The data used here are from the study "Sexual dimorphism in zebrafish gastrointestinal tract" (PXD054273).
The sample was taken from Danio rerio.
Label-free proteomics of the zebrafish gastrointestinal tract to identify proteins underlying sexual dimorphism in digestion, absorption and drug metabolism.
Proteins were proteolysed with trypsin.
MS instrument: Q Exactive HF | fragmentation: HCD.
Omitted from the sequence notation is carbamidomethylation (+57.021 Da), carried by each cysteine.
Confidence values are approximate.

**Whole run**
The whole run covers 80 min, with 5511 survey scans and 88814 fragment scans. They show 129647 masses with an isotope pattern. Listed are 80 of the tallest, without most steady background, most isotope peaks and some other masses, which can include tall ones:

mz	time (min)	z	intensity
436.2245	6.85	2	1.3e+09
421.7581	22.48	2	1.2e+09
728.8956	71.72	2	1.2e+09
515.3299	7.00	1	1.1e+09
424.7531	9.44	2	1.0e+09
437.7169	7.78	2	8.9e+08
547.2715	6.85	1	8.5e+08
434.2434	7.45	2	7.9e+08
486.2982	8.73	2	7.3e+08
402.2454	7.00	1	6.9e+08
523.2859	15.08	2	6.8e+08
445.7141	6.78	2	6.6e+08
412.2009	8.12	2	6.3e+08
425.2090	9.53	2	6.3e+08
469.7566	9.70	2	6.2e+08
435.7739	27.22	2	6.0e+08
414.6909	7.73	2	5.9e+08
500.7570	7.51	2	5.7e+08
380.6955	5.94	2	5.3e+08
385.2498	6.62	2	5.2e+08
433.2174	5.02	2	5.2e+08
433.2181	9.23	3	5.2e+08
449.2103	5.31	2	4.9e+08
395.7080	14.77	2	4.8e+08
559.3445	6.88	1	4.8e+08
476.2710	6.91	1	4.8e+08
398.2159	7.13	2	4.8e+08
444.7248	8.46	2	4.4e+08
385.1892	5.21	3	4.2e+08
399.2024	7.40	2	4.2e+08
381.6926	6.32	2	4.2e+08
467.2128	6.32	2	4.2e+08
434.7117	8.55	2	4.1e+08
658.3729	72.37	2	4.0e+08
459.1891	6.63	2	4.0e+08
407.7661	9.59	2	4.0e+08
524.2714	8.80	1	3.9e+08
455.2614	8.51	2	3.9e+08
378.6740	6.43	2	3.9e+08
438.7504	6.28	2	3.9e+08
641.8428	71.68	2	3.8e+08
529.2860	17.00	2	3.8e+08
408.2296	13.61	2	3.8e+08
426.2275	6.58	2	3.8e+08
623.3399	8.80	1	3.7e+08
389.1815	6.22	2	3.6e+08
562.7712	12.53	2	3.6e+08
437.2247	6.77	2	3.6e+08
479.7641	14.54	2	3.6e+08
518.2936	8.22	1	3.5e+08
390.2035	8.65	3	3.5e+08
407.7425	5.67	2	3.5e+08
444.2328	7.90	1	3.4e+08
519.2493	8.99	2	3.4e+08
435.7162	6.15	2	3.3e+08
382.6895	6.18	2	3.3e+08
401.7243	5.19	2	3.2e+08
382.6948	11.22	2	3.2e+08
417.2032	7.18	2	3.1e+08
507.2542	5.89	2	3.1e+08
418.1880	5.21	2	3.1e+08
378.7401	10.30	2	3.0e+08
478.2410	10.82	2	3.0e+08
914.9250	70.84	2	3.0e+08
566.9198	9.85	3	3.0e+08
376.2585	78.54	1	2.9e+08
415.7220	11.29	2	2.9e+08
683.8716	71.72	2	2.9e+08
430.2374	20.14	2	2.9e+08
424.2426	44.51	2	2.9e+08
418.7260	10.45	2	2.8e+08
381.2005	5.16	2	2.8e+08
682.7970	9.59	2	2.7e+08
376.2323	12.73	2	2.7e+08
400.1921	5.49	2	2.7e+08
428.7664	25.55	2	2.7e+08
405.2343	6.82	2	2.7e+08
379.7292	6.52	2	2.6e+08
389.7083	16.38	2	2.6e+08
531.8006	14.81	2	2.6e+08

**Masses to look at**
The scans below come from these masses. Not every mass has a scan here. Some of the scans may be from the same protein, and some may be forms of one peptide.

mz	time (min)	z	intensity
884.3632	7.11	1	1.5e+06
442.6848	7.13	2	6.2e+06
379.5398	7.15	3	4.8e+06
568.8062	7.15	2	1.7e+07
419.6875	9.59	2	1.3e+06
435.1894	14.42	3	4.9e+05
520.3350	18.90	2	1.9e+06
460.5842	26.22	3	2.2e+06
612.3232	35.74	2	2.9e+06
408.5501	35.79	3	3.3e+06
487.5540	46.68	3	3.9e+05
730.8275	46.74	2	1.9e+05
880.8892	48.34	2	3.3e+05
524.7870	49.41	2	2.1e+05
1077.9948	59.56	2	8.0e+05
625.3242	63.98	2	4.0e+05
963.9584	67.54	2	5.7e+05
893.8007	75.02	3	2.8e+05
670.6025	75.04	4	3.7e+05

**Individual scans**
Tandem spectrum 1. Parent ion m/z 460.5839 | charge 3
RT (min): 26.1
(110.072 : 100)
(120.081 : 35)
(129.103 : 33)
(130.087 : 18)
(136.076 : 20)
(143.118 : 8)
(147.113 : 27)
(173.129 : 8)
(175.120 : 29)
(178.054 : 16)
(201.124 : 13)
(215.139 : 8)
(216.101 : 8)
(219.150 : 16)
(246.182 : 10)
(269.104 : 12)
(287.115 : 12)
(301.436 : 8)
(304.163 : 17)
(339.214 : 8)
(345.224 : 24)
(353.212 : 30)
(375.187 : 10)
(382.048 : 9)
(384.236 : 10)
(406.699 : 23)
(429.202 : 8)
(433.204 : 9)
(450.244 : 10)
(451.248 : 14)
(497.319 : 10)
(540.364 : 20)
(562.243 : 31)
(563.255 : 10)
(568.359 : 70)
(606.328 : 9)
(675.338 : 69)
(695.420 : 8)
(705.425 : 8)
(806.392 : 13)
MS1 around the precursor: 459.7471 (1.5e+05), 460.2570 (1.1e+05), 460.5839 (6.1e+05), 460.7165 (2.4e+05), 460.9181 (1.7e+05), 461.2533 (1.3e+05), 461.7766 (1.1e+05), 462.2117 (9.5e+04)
Interpreted peaks: immonium H 110.072, b6 568.359, y5 675.338, y4 562.243, b7++ 353.212, y1 175.120, y6++ 406.699, a6 540.364, y2 304.163, b5 497.319, b4 384.236, y3 433.204, b7 705.425
Potential peptides:
#1 RAGVLAHLEEER | 99%

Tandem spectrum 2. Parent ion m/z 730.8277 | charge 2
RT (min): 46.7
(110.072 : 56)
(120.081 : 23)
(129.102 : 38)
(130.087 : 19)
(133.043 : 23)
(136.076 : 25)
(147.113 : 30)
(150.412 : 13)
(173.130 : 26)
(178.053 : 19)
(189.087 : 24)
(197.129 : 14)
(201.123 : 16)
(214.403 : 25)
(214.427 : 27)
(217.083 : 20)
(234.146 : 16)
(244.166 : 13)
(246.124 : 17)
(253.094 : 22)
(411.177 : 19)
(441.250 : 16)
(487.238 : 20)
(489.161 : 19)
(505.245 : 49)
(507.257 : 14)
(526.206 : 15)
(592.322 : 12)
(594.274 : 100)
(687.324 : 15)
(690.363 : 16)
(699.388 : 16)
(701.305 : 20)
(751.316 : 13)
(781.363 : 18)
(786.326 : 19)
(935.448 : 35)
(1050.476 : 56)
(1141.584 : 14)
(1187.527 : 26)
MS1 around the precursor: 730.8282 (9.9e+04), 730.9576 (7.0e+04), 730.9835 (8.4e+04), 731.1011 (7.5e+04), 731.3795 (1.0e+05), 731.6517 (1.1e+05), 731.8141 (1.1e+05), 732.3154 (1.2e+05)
Interpreted peaks: y10++ 594.274, immonium H 110.072, y9 1050.476, y1-H2O 129.102, y8 935.448, y1 147.113, IS-CO internal 173.130, y10 1187.527, immonium C(cam) 133.043, HD internal 253.094, y1-NH3 130.087, b3 411.177, a2 246.124, IS internal 201.123, y2 234.146, y11++ 687.324, b4 526.206, y4 507.257, y6 751.316
Potential peptides:
#1 SWHDALEDCISK | 99%

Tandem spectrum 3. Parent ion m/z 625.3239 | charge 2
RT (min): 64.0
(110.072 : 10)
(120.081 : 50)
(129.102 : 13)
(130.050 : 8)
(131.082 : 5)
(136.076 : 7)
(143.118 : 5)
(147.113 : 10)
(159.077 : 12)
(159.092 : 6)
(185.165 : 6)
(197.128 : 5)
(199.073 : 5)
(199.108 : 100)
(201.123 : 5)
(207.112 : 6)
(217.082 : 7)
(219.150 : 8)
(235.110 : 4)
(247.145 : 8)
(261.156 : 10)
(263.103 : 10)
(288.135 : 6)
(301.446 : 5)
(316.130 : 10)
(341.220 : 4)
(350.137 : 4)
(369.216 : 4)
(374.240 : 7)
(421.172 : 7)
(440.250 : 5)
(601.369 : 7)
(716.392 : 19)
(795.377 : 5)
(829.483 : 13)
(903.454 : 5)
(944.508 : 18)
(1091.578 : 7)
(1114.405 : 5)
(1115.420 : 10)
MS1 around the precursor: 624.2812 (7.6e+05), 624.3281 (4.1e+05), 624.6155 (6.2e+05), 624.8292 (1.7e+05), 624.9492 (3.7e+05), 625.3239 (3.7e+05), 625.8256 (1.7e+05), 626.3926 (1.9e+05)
Interpreted peaks: immonium F 120.081, y6 716.392, y8 944.508, y1-H2O 129.102, y7 829.483, b2 159.077, y2 261.156, y1 147.113, y3 374.240, y9 1091.578, b4 421.172, y5 601.369, b3-H2O 288.135, a2 131.082, SFD internal 350.137, QVL internal 341.220
Potential peptides:
#1 ASFDIDQVLNK | 99%

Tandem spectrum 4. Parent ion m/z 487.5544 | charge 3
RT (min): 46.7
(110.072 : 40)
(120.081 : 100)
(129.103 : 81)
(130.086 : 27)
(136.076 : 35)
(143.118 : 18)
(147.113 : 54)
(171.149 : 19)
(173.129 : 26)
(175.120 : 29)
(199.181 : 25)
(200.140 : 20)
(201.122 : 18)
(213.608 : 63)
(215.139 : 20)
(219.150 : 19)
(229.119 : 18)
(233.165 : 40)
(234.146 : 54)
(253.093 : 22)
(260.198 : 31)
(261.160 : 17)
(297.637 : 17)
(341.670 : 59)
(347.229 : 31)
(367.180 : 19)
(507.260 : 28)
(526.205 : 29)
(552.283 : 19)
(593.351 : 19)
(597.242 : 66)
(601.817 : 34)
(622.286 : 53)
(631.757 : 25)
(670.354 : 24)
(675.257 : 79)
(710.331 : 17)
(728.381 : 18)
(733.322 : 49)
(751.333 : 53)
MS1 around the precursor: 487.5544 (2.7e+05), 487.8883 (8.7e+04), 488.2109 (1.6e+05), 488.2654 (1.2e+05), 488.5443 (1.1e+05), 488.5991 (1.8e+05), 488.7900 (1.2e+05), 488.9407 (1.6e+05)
The same neutral mass as scan 2, at another charge and at about the same time. Shared peaks include scan 2's b4, y1, y2, y4 and y6.
Interpreted peaks: y1-H2O 129.103, b5 597.242, y1 147.113, y2 234.146, y5 622.286, y6 751.333, y6-H2O 733.322, immonium H 110.072, y3 347.229, b4 526.205, y4 507.260, y1-NH3 130.086, b6 710.331
Potential peptides:
#1 SWHDALEDCISK | 99%

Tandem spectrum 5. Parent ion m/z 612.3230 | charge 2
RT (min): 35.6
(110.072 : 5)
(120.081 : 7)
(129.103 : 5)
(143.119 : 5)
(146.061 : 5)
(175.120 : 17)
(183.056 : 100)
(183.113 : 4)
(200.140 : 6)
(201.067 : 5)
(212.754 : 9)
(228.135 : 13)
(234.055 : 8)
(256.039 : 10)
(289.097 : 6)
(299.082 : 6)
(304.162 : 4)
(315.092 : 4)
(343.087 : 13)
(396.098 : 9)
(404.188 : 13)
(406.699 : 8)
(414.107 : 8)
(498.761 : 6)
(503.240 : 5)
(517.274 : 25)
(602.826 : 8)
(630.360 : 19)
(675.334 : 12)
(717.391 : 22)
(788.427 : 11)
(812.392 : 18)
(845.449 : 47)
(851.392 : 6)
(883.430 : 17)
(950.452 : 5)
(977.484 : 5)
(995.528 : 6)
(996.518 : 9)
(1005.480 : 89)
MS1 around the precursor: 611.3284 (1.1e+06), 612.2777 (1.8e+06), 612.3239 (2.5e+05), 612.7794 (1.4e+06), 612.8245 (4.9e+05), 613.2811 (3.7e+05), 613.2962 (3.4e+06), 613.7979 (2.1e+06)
Relative to scan 1, this peptide measures about 156.10 Da lighter. The peaks in common include scan 1's y1, y2, y5 and y6++. Shifted by that mass: that scan's b4 to 228.135 (b3 here).
Interpreted peaks: y6 812.392, y1 175.120, y7 883.430, b3 228.135, y5 675.334, y8 996.518, y6++ 406.699, y8++ 498.761, a3 200.140, immonium H 110.072, y2 304.162
Potential peptides:
#1 AGVLAHLEEER | 99%

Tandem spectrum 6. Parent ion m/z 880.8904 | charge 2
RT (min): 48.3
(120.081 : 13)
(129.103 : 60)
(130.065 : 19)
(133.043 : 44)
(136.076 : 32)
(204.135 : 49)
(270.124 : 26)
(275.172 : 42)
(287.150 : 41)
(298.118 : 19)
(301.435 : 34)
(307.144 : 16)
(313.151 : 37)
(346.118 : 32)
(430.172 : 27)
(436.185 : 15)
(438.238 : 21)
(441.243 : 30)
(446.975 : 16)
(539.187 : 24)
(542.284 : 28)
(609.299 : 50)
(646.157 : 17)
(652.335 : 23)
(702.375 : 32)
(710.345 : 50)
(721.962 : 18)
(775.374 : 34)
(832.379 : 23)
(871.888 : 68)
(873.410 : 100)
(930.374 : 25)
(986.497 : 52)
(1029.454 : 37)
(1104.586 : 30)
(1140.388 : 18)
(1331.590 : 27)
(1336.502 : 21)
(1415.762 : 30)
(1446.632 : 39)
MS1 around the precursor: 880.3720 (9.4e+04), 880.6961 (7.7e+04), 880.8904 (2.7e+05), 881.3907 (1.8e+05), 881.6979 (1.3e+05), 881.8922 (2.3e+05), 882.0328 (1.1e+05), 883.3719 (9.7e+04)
Interpreted peaks: y8 873.410, precursor-H2O++ 871.888, y1-H2O 129.103, y9 986.497, y6 609.299, y7 710.345, y2 204.135, immonium C(cam) 133.043, y3 275.172, a2 287.150, y13 1446.632, CGQ internal 346.118, immonium Y 136.076, b3 430.172, y4 438.238, b2-NH3 298.118, YTGN internal 436.185
Potential peptides:
#1 QWDCGQIYTGNYAGK | 99%

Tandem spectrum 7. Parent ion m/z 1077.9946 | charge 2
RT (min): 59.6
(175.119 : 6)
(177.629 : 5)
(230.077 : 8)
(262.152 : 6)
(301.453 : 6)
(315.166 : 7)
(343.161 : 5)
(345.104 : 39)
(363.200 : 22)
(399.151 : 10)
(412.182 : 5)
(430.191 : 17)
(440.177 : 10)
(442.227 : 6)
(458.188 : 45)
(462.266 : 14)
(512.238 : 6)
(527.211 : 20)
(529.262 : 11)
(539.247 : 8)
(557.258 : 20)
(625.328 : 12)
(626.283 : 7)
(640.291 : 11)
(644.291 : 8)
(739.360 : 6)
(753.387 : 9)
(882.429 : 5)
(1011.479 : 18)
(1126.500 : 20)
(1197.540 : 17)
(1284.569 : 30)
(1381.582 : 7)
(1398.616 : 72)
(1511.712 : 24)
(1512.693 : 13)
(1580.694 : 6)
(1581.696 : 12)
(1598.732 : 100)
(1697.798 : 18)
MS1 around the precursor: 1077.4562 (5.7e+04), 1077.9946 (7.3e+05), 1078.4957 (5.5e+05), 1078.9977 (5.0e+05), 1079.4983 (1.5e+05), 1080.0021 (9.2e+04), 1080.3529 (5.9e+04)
Interpreted peaks: y14 1598.732, y12 1398.616, b5 458.188, b4 345.104, y11 1284.569, y13 1511.712, y3 363.200, y9 1126.500, b6 557.258, y15 1697.798, y8 1011.479, a5 430.191, y10 1197.540, y4 462.266, y14-NH3 1581.696, y5 625.328, a6 529.262, b5-H2O 440.177, y6 753.387, b7 644.291, b6-H2O 539.247, b3 230.077, y12-NH3 1381.582, b7-H2O 626.283, SIN internal 315.166, y2 262.152, b8-H2O 739.360, y1 175.119, y7 882.429, GGDL internal 343.161
Potential peptides:
#1 DGGDLVSINSADEEQYVTSR | 99%

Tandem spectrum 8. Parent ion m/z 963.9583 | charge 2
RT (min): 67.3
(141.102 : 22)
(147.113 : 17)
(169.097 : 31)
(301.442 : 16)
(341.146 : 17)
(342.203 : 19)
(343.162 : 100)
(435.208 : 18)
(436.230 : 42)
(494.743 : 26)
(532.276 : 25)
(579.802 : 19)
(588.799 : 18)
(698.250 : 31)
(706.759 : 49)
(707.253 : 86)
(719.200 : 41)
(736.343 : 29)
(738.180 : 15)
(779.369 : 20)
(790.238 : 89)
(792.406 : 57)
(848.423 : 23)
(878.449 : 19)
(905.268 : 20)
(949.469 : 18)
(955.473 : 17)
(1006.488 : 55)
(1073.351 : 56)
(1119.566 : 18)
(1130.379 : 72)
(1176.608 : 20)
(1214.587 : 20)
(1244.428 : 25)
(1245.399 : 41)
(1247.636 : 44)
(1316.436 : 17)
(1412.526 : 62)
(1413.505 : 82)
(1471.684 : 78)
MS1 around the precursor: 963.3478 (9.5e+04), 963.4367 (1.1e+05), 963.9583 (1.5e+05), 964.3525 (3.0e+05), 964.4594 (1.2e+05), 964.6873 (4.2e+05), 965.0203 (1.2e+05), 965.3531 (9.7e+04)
Interpreted peaks: b3 343.162, y12 1471.684, y6 792.406, y12++ 736.343, y10 1214.587, y3 435.208, y7 955.473, y1 147.113
Potential peptides:
#1 LNDLPCSATYPFICQK | 90%

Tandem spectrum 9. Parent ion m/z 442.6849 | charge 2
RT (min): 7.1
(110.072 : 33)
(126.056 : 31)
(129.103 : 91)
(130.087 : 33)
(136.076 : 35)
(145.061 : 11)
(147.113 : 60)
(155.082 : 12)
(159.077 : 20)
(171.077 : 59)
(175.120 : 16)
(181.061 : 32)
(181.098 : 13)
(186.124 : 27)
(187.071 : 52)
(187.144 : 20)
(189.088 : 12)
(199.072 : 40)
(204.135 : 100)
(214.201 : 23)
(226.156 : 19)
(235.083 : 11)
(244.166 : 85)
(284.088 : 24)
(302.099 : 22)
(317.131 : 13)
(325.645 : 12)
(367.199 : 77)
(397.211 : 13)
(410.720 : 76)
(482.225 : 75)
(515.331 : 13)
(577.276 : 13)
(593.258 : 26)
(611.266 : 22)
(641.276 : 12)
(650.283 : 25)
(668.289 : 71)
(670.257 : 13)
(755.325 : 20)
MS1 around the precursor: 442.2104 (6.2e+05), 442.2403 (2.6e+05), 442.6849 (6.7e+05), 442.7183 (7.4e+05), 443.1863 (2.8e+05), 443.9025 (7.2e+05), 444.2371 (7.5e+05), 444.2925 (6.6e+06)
Interpreted peaks: y2 204.135, y1-H2O 129.103, y3 367.199, y4 482.225, y6 668.289, y1 147.113, GE internal 187.071, b2-H2O 199.072, immonium Y 136.076, y1-NH3 130.087, y2-H2O 186.124, y5-H2O 593.258, y6-H2O 650.283, GED-H2O internal 284.088, y5 611.266, GED internal 302.099, y7 755.325, GE-CO internal 159.077, a2 189.088, y6-H2O++ 325.645, SG internal 145.061
Potential peptides:
#1 ESGEDYGK | 99%

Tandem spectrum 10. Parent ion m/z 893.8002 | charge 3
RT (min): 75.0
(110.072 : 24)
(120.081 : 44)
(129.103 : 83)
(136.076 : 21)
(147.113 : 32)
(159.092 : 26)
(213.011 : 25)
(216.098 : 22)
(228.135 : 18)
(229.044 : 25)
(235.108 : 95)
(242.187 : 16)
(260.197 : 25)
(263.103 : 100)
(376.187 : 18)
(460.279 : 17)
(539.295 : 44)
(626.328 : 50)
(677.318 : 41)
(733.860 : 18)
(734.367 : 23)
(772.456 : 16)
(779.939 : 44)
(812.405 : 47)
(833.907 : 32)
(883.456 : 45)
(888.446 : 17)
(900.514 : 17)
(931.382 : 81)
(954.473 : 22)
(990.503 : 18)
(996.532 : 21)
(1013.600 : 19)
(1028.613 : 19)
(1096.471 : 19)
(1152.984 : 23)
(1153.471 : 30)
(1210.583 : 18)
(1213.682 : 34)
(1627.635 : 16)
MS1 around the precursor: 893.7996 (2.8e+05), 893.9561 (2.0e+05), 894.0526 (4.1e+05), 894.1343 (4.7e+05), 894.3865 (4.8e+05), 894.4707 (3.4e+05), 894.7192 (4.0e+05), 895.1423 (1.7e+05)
Interpreted peaks: y1-H2O 129.103, b12++ 677.318, y11 1213.682, y1 147.113, b15++ 833.907, y2 260.197, immonium H 110.072, b13++ M+1 734.367, b17++ 954.473, y9 1013.600, b13++ 733.860, y4 460.279, y8 900.514, b2 242.187, y7 772.456
Potential peptides:
#1 KLEGDSTELHDQIAELQAQIAELK | 90%

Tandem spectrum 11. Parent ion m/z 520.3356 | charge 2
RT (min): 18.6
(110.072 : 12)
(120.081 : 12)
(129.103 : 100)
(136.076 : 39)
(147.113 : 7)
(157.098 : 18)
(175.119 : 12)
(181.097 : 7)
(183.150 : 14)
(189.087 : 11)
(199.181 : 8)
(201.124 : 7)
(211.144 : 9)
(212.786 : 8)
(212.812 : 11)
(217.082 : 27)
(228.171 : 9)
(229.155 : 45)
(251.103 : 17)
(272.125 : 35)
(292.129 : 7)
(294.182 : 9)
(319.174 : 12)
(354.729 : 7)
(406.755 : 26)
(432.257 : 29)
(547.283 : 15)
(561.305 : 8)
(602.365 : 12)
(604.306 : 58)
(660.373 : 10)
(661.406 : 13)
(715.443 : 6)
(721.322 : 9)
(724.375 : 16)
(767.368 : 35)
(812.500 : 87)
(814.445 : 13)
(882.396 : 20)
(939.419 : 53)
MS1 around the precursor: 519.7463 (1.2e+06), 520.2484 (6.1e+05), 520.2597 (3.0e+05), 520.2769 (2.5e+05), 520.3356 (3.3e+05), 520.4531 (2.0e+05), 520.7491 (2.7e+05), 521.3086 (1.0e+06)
Interpreted peaks: y7 812.500, y7++ 406.755, y5 602.365, y1 175.119, b2 228.171, b2-NH3 211.144, y6 715.443
Potential peptides:
#1 VKPLLQVSR | 80%
#2 none of these | 20%
Probable co-eluting peptide: VGDYGDISGR, charge 2, m/z 519.75; its peaks: b2 157.098, b3 272.125, y3 319.174, y4 432.257, y5 547.283, y6 604.306, y7 767.368, y8 882.396, y9 939.419

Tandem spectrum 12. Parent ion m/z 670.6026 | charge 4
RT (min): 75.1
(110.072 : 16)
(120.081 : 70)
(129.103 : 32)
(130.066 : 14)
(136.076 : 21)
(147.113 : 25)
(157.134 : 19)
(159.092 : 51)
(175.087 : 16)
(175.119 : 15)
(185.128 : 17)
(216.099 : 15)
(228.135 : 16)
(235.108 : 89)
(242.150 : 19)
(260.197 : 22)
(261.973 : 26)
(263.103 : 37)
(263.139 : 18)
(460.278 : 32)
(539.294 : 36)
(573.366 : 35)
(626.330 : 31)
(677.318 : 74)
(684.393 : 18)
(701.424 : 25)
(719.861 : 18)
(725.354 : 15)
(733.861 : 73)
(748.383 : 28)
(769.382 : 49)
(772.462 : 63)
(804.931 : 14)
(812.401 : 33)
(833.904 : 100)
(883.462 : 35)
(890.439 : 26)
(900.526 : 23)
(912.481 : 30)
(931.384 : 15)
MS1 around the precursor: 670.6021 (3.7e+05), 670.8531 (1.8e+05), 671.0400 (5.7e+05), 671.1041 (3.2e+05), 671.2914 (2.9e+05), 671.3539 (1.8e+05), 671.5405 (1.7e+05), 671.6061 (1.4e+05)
Same neutral mass as scan 10, at another charge and at about the same time. Shared peaks include that scan's b12++, b13++, b15++, y1, y2, y4, y7 and y8.
Interpreted peaks: b15++ 833.904, b12++ 677.318, b13++ 733.861, y7 772.462, b14++ 769.382, y5 573.366, y1-H2O 129.103, y4 460.278, b16++ 890.439, y1 147.113, y6 701.424, y8 900.526, y2 260.197, QI internal 242.150, IA-CO internal 157.134, b5-H2O++ 263.139, y6-NH3 684.393, IA internal 185.128, immonium H 110.072, b13-NH3++ 725.354
Potential peptides:
#1 KLEGDSTELHDQIAELQAQIAELK | 90%

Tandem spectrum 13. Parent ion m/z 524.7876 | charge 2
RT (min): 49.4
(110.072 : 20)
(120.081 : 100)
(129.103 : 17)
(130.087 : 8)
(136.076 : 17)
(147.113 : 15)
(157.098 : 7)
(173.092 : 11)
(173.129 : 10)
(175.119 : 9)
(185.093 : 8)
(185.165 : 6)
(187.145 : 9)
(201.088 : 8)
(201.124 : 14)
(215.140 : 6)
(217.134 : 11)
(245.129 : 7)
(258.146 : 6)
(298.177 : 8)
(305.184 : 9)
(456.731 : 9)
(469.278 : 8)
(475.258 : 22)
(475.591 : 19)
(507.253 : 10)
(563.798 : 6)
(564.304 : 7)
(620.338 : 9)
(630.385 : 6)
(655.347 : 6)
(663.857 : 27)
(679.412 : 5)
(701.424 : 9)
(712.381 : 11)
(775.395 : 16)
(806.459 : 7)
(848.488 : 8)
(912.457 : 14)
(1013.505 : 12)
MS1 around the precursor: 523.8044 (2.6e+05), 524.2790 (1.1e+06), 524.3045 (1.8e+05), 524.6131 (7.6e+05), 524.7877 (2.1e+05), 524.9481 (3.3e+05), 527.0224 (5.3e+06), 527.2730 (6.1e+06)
Interpreted peaks: immonium F 120.081, y1-H2O 129.103, y1 147.113, y2-NH3 201.124, a2 173.092, y7 701.424, y1-NH3 130.087, b2 201.088, y8 848.488, y6 630.385
Potential peptides:
#1 AEFAVEALAK | 85%
#2 none of these | 15%

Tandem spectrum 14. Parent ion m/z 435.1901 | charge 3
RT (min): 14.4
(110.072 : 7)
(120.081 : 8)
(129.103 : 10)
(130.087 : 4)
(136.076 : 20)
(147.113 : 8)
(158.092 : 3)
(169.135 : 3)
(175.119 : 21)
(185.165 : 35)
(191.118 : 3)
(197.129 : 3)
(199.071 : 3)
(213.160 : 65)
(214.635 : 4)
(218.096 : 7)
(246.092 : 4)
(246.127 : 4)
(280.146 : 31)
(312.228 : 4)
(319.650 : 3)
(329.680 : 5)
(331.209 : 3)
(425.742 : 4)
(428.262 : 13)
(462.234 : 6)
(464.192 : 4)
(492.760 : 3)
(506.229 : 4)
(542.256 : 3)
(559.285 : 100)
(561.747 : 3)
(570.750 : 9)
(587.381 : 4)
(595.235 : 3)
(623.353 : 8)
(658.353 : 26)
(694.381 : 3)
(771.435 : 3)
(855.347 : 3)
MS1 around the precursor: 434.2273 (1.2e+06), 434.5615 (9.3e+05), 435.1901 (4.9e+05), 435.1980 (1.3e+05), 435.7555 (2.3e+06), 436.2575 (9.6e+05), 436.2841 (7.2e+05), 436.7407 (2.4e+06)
Interpreted peaks: y1 175.119, immonium Y 136.076, y8++ 570.750, y7++ 506.229, y3 464.192, y6 855.347, y8-H2O++ 561.747, y1-NH3 158.092, y4 595.235
Potential peptides:
#1 YERPYMCER | 99%
Probable co-eluting peptide: VLVPATDR, charge 2, m/z 435.76; its peaks: b2 213.160, b3 312.228, y4 462.234, y5 559.285, y6 658.353, y7 771.435

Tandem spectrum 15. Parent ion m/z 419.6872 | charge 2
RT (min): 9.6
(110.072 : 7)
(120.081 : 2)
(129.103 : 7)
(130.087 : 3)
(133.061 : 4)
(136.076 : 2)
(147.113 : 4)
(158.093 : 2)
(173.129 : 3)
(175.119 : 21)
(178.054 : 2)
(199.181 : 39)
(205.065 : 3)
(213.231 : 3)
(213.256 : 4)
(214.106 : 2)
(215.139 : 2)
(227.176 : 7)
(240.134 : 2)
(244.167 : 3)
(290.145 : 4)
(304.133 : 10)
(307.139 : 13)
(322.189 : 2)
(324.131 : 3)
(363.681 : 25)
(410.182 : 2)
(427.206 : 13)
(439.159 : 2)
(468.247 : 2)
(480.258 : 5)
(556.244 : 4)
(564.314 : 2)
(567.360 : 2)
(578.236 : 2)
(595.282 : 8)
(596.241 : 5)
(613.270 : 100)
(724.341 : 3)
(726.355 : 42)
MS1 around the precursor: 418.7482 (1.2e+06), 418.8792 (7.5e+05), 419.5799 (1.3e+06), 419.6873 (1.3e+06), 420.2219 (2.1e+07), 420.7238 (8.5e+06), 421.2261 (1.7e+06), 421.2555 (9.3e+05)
Interpreted peaks: y1 175.119, y5 595.282, y4 480.258, y1-NH3 158.093, y2 322.189, immonium F 120.081
Potential peptides:
#1 DQDGTFR | 80%
#2 none of these | 20%

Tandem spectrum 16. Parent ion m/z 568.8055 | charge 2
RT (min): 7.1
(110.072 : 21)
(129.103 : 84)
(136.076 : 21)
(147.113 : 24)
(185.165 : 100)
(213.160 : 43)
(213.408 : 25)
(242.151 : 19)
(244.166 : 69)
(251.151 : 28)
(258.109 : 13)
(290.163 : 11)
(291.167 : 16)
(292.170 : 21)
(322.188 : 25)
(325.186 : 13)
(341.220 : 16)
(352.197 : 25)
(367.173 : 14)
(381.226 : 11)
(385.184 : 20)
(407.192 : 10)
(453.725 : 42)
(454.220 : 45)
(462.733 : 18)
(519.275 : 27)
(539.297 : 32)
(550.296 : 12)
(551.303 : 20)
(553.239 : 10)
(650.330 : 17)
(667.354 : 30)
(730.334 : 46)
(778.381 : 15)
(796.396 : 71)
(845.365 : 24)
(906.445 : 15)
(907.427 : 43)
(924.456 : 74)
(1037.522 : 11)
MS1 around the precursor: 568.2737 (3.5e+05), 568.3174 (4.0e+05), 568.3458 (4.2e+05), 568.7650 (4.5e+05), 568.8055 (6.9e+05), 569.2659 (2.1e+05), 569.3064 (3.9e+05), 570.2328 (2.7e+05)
Interpreted peaks: a2 185.165, y1-H2O 129.103, y8 924.456, y7 796.396, y2 244.166, y8-NH3++ 454.220, b2 213.160, y8-NH3 907.427, y8-H2O++ 453.725, y5 539.297, y6 667.354, y9++ 519.275, y1 147.113, immonium H 110.072, LQ internal 242.151, y8++ 462.733, y6-NH3 650.330, b3 341.220, y7-H2O 778.381, y8-H2O 906.445, QE internal 258.109, y3 381.226
Potential peptides:
#1 VLQEQGTHPK | 99%

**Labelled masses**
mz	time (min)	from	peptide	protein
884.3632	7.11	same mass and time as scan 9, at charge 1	ESGEDYGK	C-type mannose receptor 2 isoform X1 (A0AC58IBQ2)
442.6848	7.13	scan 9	ESGEDYGK	C-type mannose receptor 2 isoform X1 (A0AC58IBQ2)
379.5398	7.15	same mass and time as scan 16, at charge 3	VLQEQGTHPK	myh9b
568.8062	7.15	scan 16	VLQEQGTHPK	myh9b
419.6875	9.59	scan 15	DQDGTFR (uncertain)	C-type mannose receptor 2 isoform X1 (A0AC58IBQ2), if the peptide is right
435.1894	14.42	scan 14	YERPYMCER	C-type mannose receptor 2 isoform X1 (A0AC58IBQ2)
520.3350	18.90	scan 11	VKPLLQVSR (uncertain)	myh9b, if the peptide is right
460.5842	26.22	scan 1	RAGVLAHLEEER	myh9b
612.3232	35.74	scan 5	AGVLAHLEEER	myh9b
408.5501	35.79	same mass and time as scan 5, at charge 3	AGVLAHLEEER	myh9b
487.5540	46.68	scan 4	SWHDALEDCISK	C-type mannose receptor 2 isoform X1 (A0AC58IBQ2)
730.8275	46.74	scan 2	SWHDALEDCISK	C-type mannose receptor 2 isoform X1 (A0AC58IBQ2)
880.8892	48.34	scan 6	QWDCGQIYTGNYAGK	C-type mannose receptor 2 isoform X1 (A0AC58IBQ2)
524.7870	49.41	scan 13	AEFAVEALAK	myh9b
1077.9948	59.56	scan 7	DGGDLVSINSADEEQYVTSR	C-type mannose receptor 2 isoform X1 (A0AC58IBQ2)
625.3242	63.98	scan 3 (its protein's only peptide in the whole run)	ASFDIDQVLNK	tfr1b (rests on one peptide)
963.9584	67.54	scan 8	LNDLPCSATYPFICQK	C-type mannose receptor 2 isoform X1 (A0AC58IBQ2)
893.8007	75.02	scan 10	KLEGDSTELHDQIAELQAQIAELK	myh9b
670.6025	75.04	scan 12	KLEGDSTELHDQIAELQAQIAELK	myh9b

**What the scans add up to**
- Scans 1, 5, 10, 12, 13 and 16: 5 peptides of Myosin-9 isoform X1 (myh9b, A0AC58J082). These scans cover residues 415-424, 551-560, 767-778 and 1055-1078 of its 1960 residues. Scan 11 may belong here too.
- Scans 2, 4, 6, 7, 8, 9 and 14: 6 peptides of C-type mannose receptor 2 isoform X1 (LOC100537272, A0AC58IBQ2). These scans cover residues 52-63, 198-217, 282-289, 297-305, 413-427 and 569-584 of its 2176 residues. Scan 15 may belong here too.